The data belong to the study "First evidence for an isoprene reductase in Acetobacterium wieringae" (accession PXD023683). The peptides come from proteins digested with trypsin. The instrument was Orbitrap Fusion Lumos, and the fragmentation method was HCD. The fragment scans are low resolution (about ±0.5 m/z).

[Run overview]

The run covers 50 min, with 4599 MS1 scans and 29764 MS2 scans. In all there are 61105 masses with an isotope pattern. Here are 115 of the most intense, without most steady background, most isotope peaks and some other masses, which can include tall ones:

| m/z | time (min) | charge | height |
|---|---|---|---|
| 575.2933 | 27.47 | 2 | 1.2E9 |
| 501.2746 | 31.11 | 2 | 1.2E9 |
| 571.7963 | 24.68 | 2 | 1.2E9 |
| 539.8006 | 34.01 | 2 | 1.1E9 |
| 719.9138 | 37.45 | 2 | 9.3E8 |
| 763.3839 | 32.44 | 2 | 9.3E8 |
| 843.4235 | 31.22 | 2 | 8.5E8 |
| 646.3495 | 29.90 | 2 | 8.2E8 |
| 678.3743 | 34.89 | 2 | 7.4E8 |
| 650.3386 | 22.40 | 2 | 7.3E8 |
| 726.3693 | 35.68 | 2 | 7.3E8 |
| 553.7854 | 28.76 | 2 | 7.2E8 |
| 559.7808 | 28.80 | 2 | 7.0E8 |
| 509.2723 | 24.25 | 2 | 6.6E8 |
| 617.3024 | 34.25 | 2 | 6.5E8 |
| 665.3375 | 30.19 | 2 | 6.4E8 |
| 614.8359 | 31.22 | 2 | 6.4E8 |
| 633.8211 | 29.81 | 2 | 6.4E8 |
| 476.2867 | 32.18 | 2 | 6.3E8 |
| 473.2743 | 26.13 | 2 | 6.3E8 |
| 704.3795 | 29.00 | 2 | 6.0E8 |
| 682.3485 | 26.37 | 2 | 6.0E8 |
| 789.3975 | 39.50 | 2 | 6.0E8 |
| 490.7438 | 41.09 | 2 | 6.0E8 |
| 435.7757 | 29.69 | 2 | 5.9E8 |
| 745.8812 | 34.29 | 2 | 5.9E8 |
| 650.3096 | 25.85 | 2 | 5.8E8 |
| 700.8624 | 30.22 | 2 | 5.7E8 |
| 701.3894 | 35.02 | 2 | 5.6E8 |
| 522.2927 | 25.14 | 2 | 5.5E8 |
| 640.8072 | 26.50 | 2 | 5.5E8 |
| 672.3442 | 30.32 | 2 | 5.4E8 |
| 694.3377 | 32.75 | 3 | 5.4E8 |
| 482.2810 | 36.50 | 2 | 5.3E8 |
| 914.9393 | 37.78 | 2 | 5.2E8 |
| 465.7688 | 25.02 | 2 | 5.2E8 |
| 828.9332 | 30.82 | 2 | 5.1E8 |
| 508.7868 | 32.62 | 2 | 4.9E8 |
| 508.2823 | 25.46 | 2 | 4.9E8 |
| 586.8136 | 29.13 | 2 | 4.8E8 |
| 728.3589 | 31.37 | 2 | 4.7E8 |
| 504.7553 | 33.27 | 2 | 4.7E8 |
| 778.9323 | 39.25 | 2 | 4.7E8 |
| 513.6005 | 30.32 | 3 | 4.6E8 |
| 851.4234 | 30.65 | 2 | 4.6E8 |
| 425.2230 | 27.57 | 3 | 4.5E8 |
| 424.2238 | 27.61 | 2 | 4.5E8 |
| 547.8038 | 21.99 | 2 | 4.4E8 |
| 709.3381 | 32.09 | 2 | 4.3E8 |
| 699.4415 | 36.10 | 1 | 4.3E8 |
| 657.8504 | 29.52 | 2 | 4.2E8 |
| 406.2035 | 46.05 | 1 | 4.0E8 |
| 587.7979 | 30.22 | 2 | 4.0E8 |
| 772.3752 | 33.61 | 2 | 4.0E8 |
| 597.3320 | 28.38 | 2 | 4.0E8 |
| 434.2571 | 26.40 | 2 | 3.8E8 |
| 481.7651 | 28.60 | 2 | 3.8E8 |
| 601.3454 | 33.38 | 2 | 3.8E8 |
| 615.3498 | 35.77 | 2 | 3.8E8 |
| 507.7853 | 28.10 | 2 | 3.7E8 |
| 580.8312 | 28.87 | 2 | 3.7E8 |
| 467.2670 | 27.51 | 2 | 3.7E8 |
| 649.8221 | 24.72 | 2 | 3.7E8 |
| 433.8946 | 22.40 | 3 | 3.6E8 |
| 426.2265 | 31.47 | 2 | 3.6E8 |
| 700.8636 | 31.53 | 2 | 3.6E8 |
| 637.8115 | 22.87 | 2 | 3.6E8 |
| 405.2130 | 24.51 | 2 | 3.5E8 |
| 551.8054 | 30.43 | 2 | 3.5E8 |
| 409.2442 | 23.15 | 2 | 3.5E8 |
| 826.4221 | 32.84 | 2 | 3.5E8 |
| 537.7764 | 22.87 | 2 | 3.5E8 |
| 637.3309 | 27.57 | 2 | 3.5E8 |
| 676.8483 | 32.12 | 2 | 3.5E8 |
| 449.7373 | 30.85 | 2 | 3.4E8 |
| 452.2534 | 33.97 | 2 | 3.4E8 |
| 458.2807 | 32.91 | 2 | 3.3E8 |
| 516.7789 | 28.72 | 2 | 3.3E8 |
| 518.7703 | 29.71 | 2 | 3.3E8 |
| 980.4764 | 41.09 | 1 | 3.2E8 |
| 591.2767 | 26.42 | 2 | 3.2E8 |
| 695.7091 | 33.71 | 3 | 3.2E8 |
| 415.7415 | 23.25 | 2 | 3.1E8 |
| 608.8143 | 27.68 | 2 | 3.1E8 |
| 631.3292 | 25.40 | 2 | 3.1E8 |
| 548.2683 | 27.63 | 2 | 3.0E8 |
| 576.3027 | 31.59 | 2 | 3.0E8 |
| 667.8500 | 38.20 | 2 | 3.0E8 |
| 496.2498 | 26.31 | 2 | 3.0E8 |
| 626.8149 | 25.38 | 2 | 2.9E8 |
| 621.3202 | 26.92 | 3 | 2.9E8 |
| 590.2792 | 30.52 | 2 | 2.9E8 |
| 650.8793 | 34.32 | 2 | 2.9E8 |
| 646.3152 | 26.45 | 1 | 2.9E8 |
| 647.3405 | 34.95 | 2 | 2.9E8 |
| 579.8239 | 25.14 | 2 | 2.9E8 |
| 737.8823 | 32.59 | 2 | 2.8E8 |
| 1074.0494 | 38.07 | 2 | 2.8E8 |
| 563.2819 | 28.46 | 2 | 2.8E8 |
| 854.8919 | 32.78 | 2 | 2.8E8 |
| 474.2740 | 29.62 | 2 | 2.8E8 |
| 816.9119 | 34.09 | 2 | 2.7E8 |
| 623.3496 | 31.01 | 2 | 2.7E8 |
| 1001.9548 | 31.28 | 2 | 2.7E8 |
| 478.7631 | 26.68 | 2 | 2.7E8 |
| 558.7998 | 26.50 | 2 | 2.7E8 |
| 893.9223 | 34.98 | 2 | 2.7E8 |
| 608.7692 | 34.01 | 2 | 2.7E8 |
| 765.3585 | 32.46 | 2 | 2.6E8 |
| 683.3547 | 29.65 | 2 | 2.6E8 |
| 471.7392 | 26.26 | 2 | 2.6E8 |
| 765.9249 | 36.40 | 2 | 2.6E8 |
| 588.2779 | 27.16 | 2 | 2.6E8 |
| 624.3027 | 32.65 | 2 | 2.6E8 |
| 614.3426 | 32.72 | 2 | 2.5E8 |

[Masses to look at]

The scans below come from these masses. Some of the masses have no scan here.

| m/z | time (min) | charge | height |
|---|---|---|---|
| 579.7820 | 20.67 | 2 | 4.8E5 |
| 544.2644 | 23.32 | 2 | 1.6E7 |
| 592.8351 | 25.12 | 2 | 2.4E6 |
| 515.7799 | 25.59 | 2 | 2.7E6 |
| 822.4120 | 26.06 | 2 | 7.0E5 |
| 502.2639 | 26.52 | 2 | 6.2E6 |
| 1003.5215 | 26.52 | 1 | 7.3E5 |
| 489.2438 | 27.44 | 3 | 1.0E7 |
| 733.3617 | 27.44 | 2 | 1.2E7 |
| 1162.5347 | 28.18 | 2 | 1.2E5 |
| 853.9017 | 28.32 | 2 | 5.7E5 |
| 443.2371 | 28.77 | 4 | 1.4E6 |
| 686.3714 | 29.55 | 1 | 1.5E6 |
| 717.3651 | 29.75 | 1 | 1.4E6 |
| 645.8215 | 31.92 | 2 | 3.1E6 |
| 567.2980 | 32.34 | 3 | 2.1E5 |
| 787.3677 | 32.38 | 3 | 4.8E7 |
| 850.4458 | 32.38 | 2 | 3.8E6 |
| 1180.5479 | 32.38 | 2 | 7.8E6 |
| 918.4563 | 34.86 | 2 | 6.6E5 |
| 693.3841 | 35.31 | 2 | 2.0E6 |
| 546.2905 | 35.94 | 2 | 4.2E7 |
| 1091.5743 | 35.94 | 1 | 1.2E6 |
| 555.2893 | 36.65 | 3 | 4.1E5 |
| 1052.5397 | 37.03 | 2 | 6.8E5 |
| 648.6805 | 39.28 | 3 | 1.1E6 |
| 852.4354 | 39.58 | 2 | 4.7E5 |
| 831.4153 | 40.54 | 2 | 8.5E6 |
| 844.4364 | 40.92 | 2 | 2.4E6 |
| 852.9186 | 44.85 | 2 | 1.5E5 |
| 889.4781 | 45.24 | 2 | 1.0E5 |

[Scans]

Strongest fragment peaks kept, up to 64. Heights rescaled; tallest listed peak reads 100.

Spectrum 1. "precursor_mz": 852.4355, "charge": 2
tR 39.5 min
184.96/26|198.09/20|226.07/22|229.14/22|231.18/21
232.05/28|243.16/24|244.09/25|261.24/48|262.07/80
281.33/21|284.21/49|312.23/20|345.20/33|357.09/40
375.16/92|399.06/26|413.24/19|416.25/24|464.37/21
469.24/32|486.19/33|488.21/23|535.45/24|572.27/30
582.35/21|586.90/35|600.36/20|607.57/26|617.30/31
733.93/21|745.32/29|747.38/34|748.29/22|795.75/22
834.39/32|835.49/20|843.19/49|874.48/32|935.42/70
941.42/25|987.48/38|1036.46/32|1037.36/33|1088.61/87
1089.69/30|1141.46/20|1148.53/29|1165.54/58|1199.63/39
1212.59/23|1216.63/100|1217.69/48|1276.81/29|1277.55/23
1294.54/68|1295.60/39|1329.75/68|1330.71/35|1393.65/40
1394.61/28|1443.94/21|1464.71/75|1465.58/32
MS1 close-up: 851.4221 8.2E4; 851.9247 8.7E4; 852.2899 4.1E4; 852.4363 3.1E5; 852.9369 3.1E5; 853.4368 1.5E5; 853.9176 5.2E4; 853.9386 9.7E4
Annotated peaks: 617.30 = y5, 745.32 = y6, 874.48 = y7, 987.48 = y8, 1088.61 = y9, 1216.63 = y10, 1329.75 = y11, 262.07 = b2, 375.16 = b3, 229.14 = y2-17, 244.09 = b2-18, 357.09 = b3-18, 941.42 = b8-18, 488.21 = y4 or b4, 843.19 = prec-18^2, 1089.69 = y9 iso1, 1217.69 = y10 iso1, 1330.71 = y11 iso1
Putative peptide: M(ox)NLLQTLEQEEIAR (confident)

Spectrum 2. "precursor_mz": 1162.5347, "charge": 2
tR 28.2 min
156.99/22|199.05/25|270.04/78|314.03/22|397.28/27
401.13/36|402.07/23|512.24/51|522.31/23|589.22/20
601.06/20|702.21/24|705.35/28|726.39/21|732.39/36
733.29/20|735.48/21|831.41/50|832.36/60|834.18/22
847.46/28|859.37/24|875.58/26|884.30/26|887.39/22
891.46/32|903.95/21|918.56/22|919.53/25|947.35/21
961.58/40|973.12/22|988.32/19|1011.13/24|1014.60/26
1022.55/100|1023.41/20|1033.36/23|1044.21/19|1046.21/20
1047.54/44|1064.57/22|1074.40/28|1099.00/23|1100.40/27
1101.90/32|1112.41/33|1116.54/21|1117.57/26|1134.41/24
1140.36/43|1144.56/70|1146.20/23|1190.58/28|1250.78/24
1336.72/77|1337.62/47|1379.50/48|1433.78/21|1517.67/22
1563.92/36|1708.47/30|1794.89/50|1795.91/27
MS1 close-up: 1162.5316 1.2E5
Annotated peaks: 732.39 = y7, 831.41 = y8, 1047.54 = y10, 1134.41 = y11, 1563.92 = y15, 1794.89 = y18, 401.13 = b4, 875.58 = b9, 988.32 = b10, 1116.54 = y11-18, 1117.57 = y11-17, 199.05 = b2-18, 270.04 = b3-18, 512.24 = b5-17, 847.46 = a9, 733.29 = y7 iso1, 1795.91 = y18 iso1
Putative peptide: DTAIQSGSDLSNSSEVGNEEVGK selected as M+1 (probable)

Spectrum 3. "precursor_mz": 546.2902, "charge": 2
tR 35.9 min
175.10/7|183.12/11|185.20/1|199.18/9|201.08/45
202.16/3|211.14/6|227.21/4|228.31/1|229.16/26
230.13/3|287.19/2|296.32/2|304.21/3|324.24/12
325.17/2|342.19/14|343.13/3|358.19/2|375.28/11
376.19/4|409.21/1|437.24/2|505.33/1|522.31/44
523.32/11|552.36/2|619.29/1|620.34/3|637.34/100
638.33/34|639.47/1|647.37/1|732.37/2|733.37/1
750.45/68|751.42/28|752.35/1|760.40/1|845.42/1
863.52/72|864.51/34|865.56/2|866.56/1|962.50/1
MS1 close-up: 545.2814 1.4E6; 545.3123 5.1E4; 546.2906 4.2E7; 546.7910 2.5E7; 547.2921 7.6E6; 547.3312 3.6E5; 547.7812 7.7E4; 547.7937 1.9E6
Annotated peaks: 175.10 = y1, 304.21 = y2, 375.28 = y3, 522.31 = y4, 637.34 = y5, 750.45 = y6, 863.52 = y7, 229.16 = b2, 342.19 = b3, 358.19 = y3-17, 620.34 = y5-17, 211.14 = b2-18, 324.24 = b3-18, 201.08 = a2, 376.19 = y3 iso1, 523.32 = y4 iso1, 638.33 = y5 iso1, 751.42 = y6 iso1, 864.51 = y7 iso1
Putative peptide: EVLLDFAER (confident)

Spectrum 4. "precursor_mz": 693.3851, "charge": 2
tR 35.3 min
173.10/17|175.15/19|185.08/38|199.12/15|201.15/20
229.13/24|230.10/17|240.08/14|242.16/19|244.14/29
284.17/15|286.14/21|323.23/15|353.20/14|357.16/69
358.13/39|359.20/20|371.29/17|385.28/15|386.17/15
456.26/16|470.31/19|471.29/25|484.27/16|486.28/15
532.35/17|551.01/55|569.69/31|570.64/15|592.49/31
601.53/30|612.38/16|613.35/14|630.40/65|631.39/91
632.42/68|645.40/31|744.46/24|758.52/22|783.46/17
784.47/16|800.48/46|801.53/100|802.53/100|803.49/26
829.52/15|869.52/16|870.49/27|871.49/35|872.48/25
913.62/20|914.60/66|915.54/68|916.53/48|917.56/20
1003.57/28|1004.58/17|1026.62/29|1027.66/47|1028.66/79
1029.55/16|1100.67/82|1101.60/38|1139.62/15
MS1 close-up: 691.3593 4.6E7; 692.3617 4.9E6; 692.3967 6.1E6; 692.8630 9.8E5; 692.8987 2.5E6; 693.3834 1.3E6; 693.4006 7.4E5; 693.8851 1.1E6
Annotated peaks: 175.15 = y1, 532.35 = y4, 645.40 = y5, 758.52 = y6, 829.52 = y7, 916.53 = y8, 1003.57 = y9, 1100.67 = y10, 551.01 = y10^2, 601.53 = y11^2, 185.08 = b2, 286.14 = b3, 470.31 = b5, 385.28 = y3-18, 917.56 = y8 iso1, 1004.58 = y9 iso1, 1101.60 = y10 iso1
Putative peptide: LATPSSAILEIDR (confident)

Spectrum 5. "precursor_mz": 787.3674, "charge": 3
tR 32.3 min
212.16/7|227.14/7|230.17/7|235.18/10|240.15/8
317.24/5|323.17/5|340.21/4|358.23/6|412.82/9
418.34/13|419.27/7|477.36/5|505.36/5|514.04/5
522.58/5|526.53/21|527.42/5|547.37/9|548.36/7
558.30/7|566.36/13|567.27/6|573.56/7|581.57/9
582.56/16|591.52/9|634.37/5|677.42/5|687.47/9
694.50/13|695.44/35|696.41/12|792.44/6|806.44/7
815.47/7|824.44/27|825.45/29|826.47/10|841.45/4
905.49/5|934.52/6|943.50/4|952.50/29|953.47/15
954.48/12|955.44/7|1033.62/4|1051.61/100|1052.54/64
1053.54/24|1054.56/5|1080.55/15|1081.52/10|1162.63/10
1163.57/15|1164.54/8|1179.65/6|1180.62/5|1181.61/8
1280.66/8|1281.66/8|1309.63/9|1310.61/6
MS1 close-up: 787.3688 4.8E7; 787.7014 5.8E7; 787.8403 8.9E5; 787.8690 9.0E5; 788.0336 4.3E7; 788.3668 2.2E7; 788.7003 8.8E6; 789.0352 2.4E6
Annotated peaks: 317.24 = y3, 418.34 = y4, 547.37 = y5, 694.50 = y6, 825.45 = y7, 954.48 = y8, 1051.61 = y9, 526.53 = y9^2, 1179.65 = y10, 1280.66 = y11, 235.18 = b2, 419.27 = b4, 566.36 = b5, 695.44 = b6, 824.44 = b7, 412.82 = b7^2, 952.50 = b8, 1080.55 = b9, 1181.61 = b10, 591.52 = b10^2, 1309.63 = b11, 1033.62 = y9-18, 1162.63 = y10-17, 581.57 = y10-18^2, 806.44 = b7-18, 934.52 = b8-18, 1163.57 = b10-18, 582.56 = b10-18^2, 567.27 = b5 iso1, 696.41 = b6 iso1, 826.47 = y7 iso1, 953.47 = b8 iso1, 955.44 = y8 iso1, 1052.54 = y9 iso1, 1081.52 = b9 iso1, 1180.62 = y10 iso1, 1281.66 = y11 iso1, 1310.61 = b11 iso1
Putative peptide: HPPSFEEQQTQPEMFETGIK (confident)

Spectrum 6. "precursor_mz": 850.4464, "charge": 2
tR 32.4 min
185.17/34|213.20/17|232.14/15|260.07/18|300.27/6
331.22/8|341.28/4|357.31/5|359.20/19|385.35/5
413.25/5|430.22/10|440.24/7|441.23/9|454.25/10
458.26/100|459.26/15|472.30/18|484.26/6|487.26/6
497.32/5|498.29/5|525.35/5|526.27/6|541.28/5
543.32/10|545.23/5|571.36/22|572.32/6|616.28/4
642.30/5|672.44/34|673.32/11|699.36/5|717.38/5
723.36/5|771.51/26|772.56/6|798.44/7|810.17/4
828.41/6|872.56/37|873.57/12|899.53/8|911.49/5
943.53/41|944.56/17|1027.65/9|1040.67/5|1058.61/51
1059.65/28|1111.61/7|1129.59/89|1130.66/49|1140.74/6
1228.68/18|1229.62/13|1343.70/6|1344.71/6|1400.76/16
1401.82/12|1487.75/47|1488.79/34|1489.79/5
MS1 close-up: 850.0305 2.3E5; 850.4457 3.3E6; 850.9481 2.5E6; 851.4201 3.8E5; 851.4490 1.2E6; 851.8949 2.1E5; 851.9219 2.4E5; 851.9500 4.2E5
Annotated peaks: 232.14 = y2, 458.26 = y4, 672.44 = y6, 771.51 = y7, 872.56 = y8, 943.53 = y9, 1058.61 = y10, 1129.59 = y11, 1228.68 = y12, 1343.70 = y13, 1400.76 = y14, 1487.75 = y15, 213.20 = b2, 300.27 = b3, 357.31 = b4, 472.30 = b5, 642.30 = b7, 828.41 = b9, 440.24 = y4-18, 441.23 = y4-17, 1040.67 = y10-18, 454.25 = b5-18, 911.49 = b10-18, 185.17 = a2, 543.32 = a6, 571.36 = b6 or y5, 459.26 = y4 iso1, 673.32 = y6 iso1, 772.56 = y7 iso1, 873.57 = y8 iso1, 944.56 = y9 iso1, 1059.65 = y10 iso1, 1130.66 = y11 iso1, 1229.62 = y12 iso1, 1344.71 = y13 iso1, 1401.82 = y14 iso1, 1488.79 = y15 iso1
Putative peptide: LVSGDVADATVTIPEGR (confident)

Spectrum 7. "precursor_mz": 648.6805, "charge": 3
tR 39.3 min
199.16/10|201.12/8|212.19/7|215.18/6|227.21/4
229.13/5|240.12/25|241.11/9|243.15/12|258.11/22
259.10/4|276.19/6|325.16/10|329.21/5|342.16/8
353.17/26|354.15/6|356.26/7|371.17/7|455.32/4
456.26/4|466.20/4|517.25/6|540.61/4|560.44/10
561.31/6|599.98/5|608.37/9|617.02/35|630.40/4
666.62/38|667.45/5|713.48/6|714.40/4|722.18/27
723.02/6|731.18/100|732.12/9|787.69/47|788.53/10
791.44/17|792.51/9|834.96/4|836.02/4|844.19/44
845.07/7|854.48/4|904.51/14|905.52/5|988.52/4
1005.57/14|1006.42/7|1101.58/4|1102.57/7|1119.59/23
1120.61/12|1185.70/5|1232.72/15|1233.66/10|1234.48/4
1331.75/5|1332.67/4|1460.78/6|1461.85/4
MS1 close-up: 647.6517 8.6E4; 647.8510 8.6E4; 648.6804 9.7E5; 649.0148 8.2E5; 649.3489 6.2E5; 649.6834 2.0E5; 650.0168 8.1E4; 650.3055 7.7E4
Annotated peaks: 276.19 = y2, 791.44 = y6, 904.51 = y7, 1005.57 = y8, 1119.59 = y9, 560.44 = y9^2, 1232.72 = y10, 617.02 = y10^2, 1331.75 = y11, 666.62 = y11^2, 1460.78 = y12, 731.18 = y12^2, 787.69 = y13^2, 844.19 = y14^2, 258.11 = b2, 371.17 = b3, 988.52 = y8-17, 1101.58 = y9-18, 1102.57 = y9-17, 240.12 = b2-18, 353.17 = b3-18, 792.51 = y6 iso1, 905.52 = y7 iso1, 1006.42 = y8 iso1, 1120.61 = y9 iso1, 1233.66 = y10 iso1, 1332.67 = y11 iso1, 1461.85 = y12 iso1
Putative peptide: EQLIEVLNTLTEREEK (confident)

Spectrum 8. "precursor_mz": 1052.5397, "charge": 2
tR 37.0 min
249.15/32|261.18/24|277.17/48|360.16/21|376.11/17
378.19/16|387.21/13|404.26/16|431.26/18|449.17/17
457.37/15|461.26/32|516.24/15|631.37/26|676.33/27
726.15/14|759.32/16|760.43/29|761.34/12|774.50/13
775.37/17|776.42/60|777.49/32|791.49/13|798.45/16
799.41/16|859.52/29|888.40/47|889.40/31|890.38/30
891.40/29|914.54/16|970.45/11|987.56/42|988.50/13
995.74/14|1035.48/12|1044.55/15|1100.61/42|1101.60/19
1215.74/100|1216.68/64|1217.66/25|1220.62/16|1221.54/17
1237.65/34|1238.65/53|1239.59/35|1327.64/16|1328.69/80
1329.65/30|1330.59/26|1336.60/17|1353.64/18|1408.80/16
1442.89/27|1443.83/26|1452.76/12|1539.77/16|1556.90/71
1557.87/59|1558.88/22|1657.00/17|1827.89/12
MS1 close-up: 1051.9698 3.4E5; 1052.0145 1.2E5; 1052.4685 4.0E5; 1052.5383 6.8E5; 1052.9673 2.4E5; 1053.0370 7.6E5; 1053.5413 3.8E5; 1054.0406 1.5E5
Annotated peaks: 404.26 = y4, 631.37 = y6, 760.43 = y7, 859.52 = y8, 987.56 = y9, 1100.61 = y10, 1215.74 = y11, 1328.69 = y12, 1442.89 = y13, 1556.90 = y14, 1827.89 = y17, 914.54 = y17^2, 277.17 = b2, 378.19 = b3, 449.17 = b4, 776.42 = b7, 387.21 = y4-17, 1539.77 = y14-17, 360.16 = b3-18, 431.26 = b4-18, 759.32 = b7-17, 1327.64 = b12-17, 249.15 = a2, 761.34 = y7 iso1, 777.49 = b7 iso1, 988.50 = y9 iso1, 1101.60 = y10 iso1, 1216.68 = y11 iso1, 1329.65 = y12 iso1, 1443.83 = y13 iso1, 1557.87 = y14 iso1
Putative peptide: FETAVNNIDIQVENLASAR (confident)

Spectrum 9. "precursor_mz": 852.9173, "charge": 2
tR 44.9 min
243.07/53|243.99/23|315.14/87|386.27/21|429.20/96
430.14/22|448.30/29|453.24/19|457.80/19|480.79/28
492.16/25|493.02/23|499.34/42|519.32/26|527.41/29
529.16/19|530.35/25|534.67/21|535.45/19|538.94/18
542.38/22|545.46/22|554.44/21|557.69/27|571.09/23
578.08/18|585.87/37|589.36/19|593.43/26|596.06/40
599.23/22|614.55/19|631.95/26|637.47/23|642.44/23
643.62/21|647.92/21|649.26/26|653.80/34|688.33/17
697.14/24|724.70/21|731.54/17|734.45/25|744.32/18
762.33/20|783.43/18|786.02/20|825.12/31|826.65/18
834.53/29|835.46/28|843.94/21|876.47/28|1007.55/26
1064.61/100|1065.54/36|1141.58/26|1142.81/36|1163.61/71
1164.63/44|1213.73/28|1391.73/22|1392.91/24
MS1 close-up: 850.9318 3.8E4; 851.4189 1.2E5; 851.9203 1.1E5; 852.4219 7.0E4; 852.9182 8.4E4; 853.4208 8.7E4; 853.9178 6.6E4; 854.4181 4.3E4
Annotated peaks: 448.30 = y4, 519.32 = y5, 876.47 = y8, 1007.55 = y9, 1064.61 = y10, 1163.61 = y11, 1391.73 = y13, 243.07 = b3, 429.20 = b5, 542.38 = b6, 843.94 = prec-18^2, 430.14 = b5 iso1, 1065.54 = y10 iso1, 1164.63 = y11 iso1
Putative peptide: (carb)-AAGADIVGMDELAAMVK (probable)

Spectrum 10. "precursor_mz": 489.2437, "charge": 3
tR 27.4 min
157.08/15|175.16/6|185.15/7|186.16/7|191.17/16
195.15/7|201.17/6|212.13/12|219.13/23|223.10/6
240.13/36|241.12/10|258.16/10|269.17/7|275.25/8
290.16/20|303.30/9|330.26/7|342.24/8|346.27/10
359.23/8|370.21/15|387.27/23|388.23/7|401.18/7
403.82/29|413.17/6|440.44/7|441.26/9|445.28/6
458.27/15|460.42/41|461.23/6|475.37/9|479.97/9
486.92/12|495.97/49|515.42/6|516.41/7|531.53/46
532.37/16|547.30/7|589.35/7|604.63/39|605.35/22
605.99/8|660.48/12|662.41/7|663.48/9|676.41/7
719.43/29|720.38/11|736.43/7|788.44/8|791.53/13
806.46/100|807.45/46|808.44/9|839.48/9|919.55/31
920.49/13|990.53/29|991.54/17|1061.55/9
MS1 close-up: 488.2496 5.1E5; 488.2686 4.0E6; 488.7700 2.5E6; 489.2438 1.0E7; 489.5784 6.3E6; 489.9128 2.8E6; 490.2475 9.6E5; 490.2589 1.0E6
Annotated peaks: 275.25 = y2, 346.27 = y3, 475.37 = y4, 719.43 = y6, 806.46 = y7, 919.55 = y8, 460.42 = y8^2, 990.53 = y9, 495.97 = y9^2, 1061.55 = y10, 531.53 = y10^2, 258.16 = b2, 547.30 = b5, 788.44 = y7-18, 486.92 = y9-18^2, 240.13 = b2-18, 387.27 = b3-18, 403.82 = y7^2 or y11^3, 458.27 = b4-18 or y4-17, 604.63 = y11^2 or y5, 660.48 = b12^2 or b6, 720.38 = y6 iso1, 807.45 = y7 iso1, 920.49 = y8 iso1
Putative peptide: EQFAALSDEEAKK (confident)

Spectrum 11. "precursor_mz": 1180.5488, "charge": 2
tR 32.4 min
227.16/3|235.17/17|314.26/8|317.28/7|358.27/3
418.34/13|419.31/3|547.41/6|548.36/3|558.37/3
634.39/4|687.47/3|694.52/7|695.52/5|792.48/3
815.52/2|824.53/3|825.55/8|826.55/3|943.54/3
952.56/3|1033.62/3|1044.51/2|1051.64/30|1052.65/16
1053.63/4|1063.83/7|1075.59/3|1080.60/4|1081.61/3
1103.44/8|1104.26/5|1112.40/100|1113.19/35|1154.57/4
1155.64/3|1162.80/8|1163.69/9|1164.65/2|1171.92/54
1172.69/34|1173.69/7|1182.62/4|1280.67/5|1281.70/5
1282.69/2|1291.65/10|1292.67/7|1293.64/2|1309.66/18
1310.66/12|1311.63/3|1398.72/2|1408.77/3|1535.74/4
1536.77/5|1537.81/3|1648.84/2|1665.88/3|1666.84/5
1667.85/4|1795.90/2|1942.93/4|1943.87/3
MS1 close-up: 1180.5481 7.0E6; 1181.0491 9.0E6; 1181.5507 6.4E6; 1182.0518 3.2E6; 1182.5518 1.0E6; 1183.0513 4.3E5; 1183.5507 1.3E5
Same neutral mass as scan 5, in a different charge state and at about the same time. The peaks in common include scan 5's b11, y3, y4, y5, y6, y7, y9 and y11.
Annotated peaks: 317.28 = y3, 418.34 = y4, 547.41 = y5, 694.52 = y6, 825.55 = y7, 1051.64 = y9, 1280.67 = y11, 1408.77 = y12, 1536.77 = y13, 1665.88 = y14, 1112.40 = y19^2, 235.17 = b2, 419.31 = b4, 952.56 = b8, 1080.60 = b9, 1309.66 = b11, 1535.74 = b13, 1666.84 = b14, 1942.93 = b16, 1033.62 = y9-18, 314.26 = b3-18, 1163.69 = b10-18, 1291.65 = b11-18, 1795.90 = b15-18, 1103.44 = y19-18^2 or y19-17^2, 1171.92 = prec-18^2, 826.55 = y7 iso1, 1052.65 = y9 iso1, 1081.61 = b9 iso1, 1310.66 = b11 iso1, 1537.81 = y13 iso1, 1667.85 = b14 iso1, 1943.87 = b16 iso1
Putative peptide: HPPSFEEQQTQPEMFETGIK (confident)

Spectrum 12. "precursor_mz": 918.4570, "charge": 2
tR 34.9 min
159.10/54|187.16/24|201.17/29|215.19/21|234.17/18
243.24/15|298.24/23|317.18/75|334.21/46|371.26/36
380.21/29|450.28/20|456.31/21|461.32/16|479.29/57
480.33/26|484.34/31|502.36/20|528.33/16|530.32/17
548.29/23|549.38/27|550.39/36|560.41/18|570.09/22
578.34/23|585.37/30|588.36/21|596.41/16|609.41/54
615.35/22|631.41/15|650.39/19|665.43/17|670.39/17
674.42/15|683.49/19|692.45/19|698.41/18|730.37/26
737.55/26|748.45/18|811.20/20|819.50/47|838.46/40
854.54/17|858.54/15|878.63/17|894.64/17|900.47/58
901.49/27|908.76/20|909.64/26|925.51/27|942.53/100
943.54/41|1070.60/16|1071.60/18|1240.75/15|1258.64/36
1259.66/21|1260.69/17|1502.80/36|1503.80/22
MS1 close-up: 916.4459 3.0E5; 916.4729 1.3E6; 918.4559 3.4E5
Annotated peaks: 334.21 = y2, 942.53 = y8, 1070.60 = y9, 1258.64 = y11, 201.17 = b2, 479.29 = b4, 578.34 = b5, 665.43 = b6, 894.64 = b8, 1502.80 = b14, 317.18 = y2-17, 730.37 = y6-18, 461.32 = b4-18, 560.41 = b5-18, 1071.60 = b10-17, 550.39 = a5, 748.45 = y6 or b7-18, 909.64 = prec-18^2, 159.10 = imm(W), 943.54 = y8 iso1, 1259.66 = y11 iso1, 1503.80 = b14 iso1
Putative peptide: VTYDVSTKPPATIEWE (confident)

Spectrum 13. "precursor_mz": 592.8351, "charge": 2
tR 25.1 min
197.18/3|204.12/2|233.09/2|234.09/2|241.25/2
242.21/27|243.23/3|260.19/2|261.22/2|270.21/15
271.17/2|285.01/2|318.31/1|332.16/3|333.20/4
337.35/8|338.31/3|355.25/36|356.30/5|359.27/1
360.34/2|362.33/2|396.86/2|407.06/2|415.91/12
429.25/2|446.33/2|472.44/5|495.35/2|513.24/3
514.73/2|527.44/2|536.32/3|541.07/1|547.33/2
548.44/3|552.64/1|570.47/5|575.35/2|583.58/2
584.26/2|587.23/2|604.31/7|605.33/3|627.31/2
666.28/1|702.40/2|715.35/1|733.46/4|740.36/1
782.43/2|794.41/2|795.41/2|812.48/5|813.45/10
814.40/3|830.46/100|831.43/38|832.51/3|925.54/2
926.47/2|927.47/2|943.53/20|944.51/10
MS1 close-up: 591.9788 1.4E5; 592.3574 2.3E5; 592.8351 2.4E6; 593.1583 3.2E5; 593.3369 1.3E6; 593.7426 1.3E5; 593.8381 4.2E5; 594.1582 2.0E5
Annotated peaks: 446.33 = y4, 547.33 = y5, 604.31 = y6, 733.46 = y7, 830.46 = y8, 415.91 = y8^2, 943.53 = y9, 472.44 = y9^2, 536.32 = y10^2, 242.21 = b2, 355.25 = b3, 429.25 = y4-17, 812.48 = y8-18, 813.45 = y8-17, 926.47 = y9-17, 337.35 = b3-18, 356.30 = b3 iso1, 605.33 = y6 iso1, 814.40 = y8-17 iso1, 831.43 = y8 iso1, 944.51 = y9 iso1
Putative peptide: LKIPEGTQNGK (confident)

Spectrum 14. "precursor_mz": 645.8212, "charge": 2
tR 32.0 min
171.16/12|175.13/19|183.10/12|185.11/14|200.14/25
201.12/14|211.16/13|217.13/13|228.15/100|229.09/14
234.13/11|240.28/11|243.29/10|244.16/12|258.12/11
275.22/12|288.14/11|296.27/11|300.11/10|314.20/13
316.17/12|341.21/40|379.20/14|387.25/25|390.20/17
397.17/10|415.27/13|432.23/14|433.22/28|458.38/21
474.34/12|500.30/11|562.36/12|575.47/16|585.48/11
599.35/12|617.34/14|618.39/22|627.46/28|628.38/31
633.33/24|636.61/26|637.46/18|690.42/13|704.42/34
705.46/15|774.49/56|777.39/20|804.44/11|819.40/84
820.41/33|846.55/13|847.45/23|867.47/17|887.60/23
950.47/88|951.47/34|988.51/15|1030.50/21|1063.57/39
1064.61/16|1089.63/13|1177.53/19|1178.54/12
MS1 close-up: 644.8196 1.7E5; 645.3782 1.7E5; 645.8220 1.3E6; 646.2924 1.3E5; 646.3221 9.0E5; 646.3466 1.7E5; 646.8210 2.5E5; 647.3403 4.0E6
Annotated peaks: 275.22 = y2, 433.22 = y4, 562.36 = y5, 633.33 = y6, 704.42 = y7, 819.40 = y8, 950.47 = y9, 1063.57 = y10, 1177.53 = y11, 228.15 = b2, 341.21 = b3, 258.12 = y2-17, 415.27 = y4-18, 211.16 = b2-17, 200.14 = a2, 988.51 = a10, 705.46 = y7 iso1, 820.41 = y8 iso1, 951.47 = y9 iso1, 1064.61 = y10 iso1, 1178.54 = y11 iso1
Putative peptide: INIMDAAESAQK (confident)

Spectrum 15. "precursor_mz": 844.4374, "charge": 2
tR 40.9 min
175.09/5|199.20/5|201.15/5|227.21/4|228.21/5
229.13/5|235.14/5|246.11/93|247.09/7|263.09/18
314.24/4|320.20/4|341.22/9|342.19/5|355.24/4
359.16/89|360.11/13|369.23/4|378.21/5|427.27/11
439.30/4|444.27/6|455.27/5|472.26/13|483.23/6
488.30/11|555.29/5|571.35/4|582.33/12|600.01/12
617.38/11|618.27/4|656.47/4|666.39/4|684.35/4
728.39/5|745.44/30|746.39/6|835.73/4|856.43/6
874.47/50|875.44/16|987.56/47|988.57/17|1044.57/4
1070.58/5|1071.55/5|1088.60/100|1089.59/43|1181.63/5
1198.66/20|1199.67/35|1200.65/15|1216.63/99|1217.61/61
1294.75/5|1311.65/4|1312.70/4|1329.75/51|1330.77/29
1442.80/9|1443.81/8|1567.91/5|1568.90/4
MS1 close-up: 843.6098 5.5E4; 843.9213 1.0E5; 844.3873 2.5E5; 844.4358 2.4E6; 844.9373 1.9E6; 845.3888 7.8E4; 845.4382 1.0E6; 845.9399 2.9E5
Relative to scan 1, the neutral mass is about 16.00 Da lighter. Recurring here: that scan's y5, y6, y7, y8, y9, y10 and y11. Moved by the same mass: scan 1's b3 to 359.16.
Annotated peaks: 175.09 = y1, 488.30 = y4, 617.38 = y5, 745.44 = y6, 874.47 = y7, 987.56 = y8, 1088.60 = y9, 1216.63 = y10, 1329.75 = y11, 1442.80 = y12, 359.16 = b3, 472.26 = b4, 1200.65 = b10, 728.39 = y6-17, 856.43 = y7-18, 1070.58 = y9-18, 1198.66 = y10-18, 600.01 = y10-18^2, 455.27 = b4-17, 582.33 = b5-18, 684.35 = b6-17, 444.27 = a4, 246.11 = b2 or y2, 341.22 = b3-18 or y3-18, 360.11 = b3 iso1, 618.27 = y5 iso1, 746.39 = y6 iso1, 875.44 = y7 iso1, 988.57 = y8 iso1, 1089.59 = y9 iso1, 1217.61 = y10 iso1, 1330.77 = y11 iso1, 1443.81 = y12 iso1
Putative peptide: MNLLQTLEQEEIAR (confident)

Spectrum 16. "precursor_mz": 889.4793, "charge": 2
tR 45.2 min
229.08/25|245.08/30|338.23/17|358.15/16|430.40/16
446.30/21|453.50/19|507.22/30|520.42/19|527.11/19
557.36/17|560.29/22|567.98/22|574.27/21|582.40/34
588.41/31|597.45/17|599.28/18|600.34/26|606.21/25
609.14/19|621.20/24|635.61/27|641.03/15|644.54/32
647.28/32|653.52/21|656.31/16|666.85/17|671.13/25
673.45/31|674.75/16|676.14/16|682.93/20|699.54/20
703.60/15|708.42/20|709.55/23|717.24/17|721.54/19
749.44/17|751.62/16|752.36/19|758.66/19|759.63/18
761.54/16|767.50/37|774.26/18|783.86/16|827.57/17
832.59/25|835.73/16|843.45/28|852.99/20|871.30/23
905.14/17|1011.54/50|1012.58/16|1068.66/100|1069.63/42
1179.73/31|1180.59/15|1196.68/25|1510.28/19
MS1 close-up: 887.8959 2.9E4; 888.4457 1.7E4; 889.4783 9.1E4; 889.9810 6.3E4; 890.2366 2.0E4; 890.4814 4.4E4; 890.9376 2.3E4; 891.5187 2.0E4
Annotated peaks: 446.30 = y3, 574.27 = y4, 673.45 = y5, 843.45 = y7, 1011.54 = y9, 1068.66 = y10, 1196.68 = y11, 338.23 = b3, 453.50 = b4, 582.40 = b5, 767.50 = b7, 557.36 = y4-17, 1179.73 = y11-17, 749.44 = b7-18, 1012.58 = y9 iso1, 1069.63 = y10 iso1, 1180.59 = y11-17 iso1
Putative peptide: (pyro)-QILDEQGPAGLVQWIK (confident)

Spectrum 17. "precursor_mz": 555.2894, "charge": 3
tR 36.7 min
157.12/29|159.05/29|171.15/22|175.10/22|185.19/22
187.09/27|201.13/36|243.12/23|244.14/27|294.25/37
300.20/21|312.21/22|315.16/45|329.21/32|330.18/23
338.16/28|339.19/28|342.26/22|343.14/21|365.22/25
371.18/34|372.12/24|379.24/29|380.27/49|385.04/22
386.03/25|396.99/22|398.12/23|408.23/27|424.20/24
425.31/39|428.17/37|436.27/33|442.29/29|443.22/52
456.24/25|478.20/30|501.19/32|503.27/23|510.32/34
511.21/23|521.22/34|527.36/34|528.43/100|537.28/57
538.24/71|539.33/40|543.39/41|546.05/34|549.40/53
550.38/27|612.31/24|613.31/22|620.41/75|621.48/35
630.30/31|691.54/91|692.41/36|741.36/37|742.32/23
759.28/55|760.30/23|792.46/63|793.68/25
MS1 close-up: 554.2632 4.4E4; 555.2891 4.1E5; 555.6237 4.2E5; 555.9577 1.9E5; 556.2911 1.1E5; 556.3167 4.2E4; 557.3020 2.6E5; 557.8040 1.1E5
Annotated peaks: 294.25 = y2, 365.22 = y3, 436.27 = y4, 549.40 = y5, 620.41 = y6, 691.54 = y7, 792.46 = y8, 396.99 = y8^2, 187.09 = b2, 315.16 = b3, 630.30 = b6, 380.27 = b7^2, 612.31 = b6-18, 741.36 = b7-18, 159.05 = a2, 759.28 = b7 or b15^2, 621.48 = y6 iso1, 692.41 = y7 iso1
Putative peptide: EGKDEAELTAAIAAFK (confident)

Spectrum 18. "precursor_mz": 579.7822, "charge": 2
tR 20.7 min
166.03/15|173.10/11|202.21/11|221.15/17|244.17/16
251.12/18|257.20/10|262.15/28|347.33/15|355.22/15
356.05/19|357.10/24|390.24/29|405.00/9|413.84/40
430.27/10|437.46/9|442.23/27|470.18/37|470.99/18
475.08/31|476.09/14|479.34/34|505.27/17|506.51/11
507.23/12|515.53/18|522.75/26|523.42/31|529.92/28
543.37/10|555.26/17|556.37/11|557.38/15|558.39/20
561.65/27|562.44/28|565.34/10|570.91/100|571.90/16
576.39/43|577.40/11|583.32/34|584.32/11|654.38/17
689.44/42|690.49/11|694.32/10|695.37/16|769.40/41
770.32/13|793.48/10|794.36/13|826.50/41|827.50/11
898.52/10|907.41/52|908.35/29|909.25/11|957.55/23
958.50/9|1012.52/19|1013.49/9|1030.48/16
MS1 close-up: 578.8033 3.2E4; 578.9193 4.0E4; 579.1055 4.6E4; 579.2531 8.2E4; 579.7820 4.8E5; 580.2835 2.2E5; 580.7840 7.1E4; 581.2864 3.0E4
Annotated peaks: 262.15 = y2, 390.24 = y3, 505.27 = y4, 576.39 = y5, 689.44 = y6, 826.50 = y7, 413.84 = y7^2, 957.55 = y8, 479.34 = y8^2, 202.21 = b3, 470.18 = b5, 583.32 = b6, 654.38 = b7, 769.40 = b8, 1012.52 = b10, 244.17 = y2-18, 565.34 = b6-18, 570.91 = prec-18^2, 577.40 = y5 iso1, 584.32 = b6 iso1, 690.49 = y6 iso1, 770.32 = b8 iso1, 827.50 = y7 iso1, 958.50 = y8 iso1, 1013.49 = b10 iso1
Putative peptide: GGSMHIADKDK (confident)

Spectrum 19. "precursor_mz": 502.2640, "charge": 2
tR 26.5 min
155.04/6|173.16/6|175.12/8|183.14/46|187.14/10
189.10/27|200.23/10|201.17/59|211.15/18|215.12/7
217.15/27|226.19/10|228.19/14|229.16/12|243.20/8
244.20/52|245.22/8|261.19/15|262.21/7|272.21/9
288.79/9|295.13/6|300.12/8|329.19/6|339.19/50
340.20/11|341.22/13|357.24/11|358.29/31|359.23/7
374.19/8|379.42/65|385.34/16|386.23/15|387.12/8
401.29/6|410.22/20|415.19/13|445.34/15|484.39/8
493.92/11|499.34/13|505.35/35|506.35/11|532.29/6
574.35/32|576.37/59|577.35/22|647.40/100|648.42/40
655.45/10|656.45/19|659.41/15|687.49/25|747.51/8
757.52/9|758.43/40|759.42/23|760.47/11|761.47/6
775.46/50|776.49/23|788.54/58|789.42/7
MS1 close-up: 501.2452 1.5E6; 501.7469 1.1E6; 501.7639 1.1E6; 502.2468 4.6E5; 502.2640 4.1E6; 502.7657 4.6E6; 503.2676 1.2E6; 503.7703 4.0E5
Annotated peaks: 244.20 = y2, 358.29 = y3, 505.35 = y4, 576.37 = y5, 288.79 = y5^2, 647.40 = y6, 775.46 = y7, 229.16 = b2, 357.24 = b3, 499.34 = b5, 226.19 = y2-18, 341.22 = y3-17, 211.15 = b2-18, 339.19 = b3-18, 410.22 = b4-18, 201.17 = a2, 329.19 = a3, 359.23 = y3 iso1, 506.35 = y4 iso1, 577.35 = y5 iso1, 648.42 = y6 iso1, 776.49 = y7 iso1
Putative peptide: EVQAAFNPK (confident)

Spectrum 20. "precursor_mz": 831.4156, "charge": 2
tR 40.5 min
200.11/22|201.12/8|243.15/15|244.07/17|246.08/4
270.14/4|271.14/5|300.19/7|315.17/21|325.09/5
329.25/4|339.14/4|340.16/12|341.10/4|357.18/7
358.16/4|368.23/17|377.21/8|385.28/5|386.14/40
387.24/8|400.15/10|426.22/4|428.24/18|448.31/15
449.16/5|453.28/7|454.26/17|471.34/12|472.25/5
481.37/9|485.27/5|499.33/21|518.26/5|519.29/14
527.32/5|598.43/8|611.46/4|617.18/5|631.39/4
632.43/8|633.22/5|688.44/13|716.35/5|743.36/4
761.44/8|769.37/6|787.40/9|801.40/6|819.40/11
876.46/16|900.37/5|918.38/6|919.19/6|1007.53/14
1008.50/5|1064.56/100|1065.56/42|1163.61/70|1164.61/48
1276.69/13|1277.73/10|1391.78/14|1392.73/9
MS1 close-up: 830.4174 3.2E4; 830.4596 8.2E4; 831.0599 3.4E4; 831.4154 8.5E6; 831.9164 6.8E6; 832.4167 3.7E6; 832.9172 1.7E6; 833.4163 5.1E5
Compared with scan 9, the neutral mass is about 43.00 Da lighter. Shared peaks include scan 9's y4, y5, y8, y9, y10, y11 and y13. Shifted by that mass: that scan's b3 to 200.11, b5 to 386.14, b6 to 499.33.
Annotated peaks: 246.08 = y2, 377.21 = y3, 448.31 = y4, 519.29 = y5, 632.43 = y6, 761.44 = y7, 876.46 = y8, 1007.53 = y9, 1064.56 = y10, 1163.61 = y11, 1276.69 = y12, 1391.78 = y13, 200.11 = b3, 271.14 = b4, 386.14 = b5, 499.33 = b6, 598.43 = b7, 743.36 = y7-18, 368.23 = b5-18, 481.37 = b6-18, 769.37 = b9-17, 243.15 = a4, 471.34 = a6, 387.24 = b5 iso1, 449.16 = y4 iso1, 1008.50 = y9 iso1, 1065.56 = y10 iso1, 1164.61 = y11 iso1, 1277.73 = y12 iso1, 1392.73 = y13 iso1
Putative peptide: AAGADIVGMDELAAMVK (confident)

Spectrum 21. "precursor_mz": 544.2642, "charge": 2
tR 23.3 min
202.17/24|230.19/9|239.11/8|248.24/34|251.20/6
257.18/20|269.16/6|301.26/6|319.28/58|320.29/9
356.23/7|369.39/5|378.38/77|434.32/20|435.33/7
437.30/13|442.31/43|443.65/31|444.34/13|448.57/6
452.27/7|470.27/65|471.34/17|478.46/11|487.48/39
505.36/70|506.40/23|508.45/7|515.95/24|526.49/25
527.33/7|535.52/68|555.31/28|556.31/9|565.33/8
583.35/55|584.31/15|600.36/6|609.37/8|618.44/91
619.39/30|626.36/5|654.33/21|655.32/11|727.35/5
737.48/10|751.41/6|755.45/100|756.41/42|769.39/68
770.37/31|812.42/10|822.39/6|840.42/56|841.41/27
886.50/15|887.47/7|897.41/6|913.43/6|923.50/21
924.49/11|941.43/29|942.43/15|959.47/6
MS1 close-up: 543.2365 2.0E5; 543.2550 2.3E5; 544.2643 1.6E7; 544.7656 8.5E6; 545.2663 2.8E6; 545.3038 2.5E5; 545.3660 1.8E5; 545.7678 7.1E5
Annotated peaks: 248.24 = y2, 319.28 = y3, 434.32 = y4, 505.36 = y5, 618.44 = y6, 755.45 = y7, 378.38 = y7^2, 886.50 = y8, 443.65 = y8^2, 487.48 = y9^2, 515.95 = y10^2, 202.17 = b3, 470.27 = b5, 583.35 = b6, 654.33 = b7, 769.39 = b8, 840.42 = b9, 941.43 = b10, 230.19 = y2-18, 301.26 = y3-18, 600.36 = y6-18, 737.48 = y7-18, 478.46 = y9-18^2, 452.27 = b5-18, 565.33 = b6-18, 751.41 = b8-18, 822.39 = b9-18, 923.50 = b10-18, 555.31 = a6, 626.36 = a7, 812.42 = a9, 913.43 = a10, 535.52 = prec-18^2, 435.33 = y4 iso1, 471.34 = b5 iso1, 506.40 = y5 iso1, 584.31 = b6 iso1, 619.39 = y6 iso1, 655.32 = b7 iso1, 756.41 = y7 iso1, 770.37 = b8 iso1, 841.41 = b9 iso1, 887.47 = y8 iso1, 924.49 = b10-18 iso1, 942.43 = b10 iso1
Putative peptide: GGSMHIADATK (confident)

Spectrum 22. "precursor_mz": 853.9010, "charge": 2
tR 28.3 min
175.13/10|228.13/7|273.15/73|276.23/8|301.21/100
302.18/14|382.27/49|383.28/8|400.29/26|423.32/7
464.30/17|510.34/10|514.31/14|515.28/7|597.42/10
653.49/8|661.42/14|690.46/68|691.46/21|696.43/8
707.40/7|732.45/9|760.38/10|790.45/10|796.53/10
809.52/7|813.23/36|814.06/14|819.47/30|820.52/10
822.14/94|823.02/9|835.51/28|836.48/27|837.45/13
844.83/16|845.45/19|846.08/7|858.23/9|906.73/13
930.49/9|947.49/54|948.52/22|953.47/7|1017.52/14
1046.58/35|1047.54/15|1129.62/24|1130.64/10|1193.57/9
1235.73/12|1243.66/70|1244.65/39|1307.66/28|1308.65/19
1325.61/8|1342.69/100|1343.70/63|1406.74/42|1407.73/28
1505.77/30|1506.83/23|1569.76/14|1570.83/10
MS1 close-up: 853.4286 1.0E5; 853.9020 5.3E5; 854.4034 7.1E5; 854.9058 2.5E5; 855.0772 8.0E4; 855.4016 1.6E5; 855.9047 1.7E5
Annotated peaks: 175.13 = y1, 464.30 = y4, 690.46 = y6, 819.47 = y7, 947.49 = y8, 1046.58 = y9, 1193.57 = y10, 597.42 = y10^2, 1307.66 = y11, 1406.74 = y12, 1569.76 = y13, 301.21 = b2, 400.29 = b3, 514.31 = b4, 661.42 = b5, 760.38 = b6, 1017.52 = b8, 1243.66 = b10, 228.13 = y2-18, 930.49 = y8-17, 382.27 = b3-18, 273.15 = a2, 732.45 = a6, 844.83 = prec-18^2, 383.28 = b3-18 iso1, 691.46 = y6 iso1, 820.52 = y7 iso1, 948.52 = y8 iso1, 1047.54 = y9 iso1, 1244.65 = b10 iso1, 1308.65 = y11 iso1, 1407.73 = y12 iso1, 1570.83 = y13 iso1
Putative peptide: HYVNM(ox)VQEPEFAAR (confident)

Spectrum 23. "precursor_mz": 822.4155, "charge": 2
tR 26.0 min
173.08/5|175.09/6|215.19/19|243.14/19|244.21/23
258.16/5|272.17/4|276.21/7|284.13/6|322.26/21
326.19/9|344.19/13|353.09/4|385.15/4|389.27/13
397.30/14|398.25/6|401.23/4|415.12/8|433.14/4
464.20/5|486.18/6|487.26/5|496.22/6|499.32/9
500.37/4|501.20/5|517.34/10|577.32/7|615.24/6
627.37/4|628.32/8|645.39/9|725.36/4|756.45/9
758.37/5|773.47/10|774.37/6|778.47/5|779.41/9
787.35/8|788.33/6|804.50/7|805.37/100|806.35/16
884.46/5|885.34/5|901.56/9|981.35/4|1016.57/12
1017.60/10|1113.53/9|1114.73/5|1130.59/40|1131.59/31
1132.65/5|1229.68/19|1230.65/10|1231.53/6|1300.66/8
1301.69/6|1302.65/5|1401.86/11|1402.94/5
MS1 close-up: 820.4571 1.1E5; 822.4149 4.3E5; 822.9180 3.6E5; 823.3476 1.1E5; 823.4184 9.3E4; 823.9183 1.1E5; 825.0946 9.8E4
Annotated peaks: 276.21 = y2, 389.27 = y3, 517.34 = y4, 645.39 = y5, 773.47 = y6, 901.56 = y7, 1016.57 = y8, 1130.59 = y9, 1229.68 = y10, 1300.66 = y11, 1401.86 = y12, 243.14 = b2, 344.19 = b3, 415.12 = b4, 628.32 = b6, 258.16 = y2-18, 499.32 = y4-18, 627.37 = y5-18, 756.45 = y6-17, 884.46 = y7-17, 1113.53 = y9-17, 326.19 = b3-18, 397.30 = b4-18, 496.22 = b5-18, 725.36 = b7-18, 215.19 = a2, 774.37 = y6 iso1, 1131.59 = y9 iso1, 1230.65 = y10 iso1, 1301.69 = y11 iso1, 1402.94 = y12 iso1
Putative peptide: LETAVNDQQQQLEK (confident)

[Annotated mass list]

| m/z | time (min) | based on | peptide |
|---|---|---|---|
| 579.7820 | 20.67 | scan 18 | GGSMHIADKDK |
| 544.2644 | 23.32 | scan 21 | GGSMHIADATK |
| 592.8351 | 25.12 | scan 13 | LKIPEGTQNGK |
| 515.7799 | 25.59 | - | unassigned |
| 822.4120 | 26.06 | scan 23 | LETAVNDQQQQLEK |
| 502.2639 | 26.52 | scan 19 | EVQAAFNPK |
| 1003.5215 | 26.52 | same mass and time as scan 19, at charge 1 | EVQAAFNPK |
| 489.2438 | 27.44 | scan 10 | EQFAALSDEEAKK |
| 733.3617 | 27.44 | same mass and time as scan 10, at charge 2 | EQFAALSDEEAKK |
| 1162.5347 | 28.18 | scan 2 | DTAIQSGSDLSNSSEVGNEEVGK selected as M+1 |
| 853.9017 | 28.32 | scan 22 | HYVNM(ox)VQEPEFAAR |
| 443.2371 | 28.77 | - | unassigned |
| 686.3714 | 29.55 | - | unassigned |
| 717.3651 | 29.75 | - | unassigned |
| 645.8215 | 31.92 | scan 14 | INIMDAAESAQK |
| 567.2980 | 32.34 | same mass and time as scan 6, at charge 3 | LVSGDVADATVTIPEGR |
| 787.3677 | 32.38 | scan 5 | HPPSFEEQQTQPEMFETGIK |
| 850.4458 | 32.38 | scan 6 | LVSGDVADATVTIPEGR |
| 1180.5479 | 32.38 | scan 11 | HPPSFEEQQTQPEMFETGIK |
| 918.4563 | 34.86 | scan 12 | VTYDVSTKPPATIEWE |
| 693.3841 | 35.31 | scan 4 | LATPSSAILEIDR |
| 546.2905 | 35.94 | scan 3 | EVLLDFAER |
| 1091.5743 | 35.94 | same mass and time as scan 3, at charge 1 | EVLLDFAER |
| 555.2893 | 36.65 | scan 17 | EGKDEAELTAAIAAFK |
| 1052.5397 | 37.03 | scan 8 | FETAVNNIDIQVENLASAR |
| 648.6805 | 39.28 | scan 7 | EQLIEVLNTLTEREEK |
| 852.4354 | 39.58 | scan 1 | M(ox)NLLQTLEQEEIAR |
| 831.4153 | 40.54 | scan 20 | AAGADIVGMDELAAMVK |
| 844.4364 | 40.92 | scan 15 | MNLLQTLEQEEIAR |
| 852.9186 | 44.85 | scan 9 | (carb)-AAGADIVGMDELAAMVK |
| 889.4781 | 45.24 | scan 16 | (pyro)-QILDEQGPAGLVQWIK |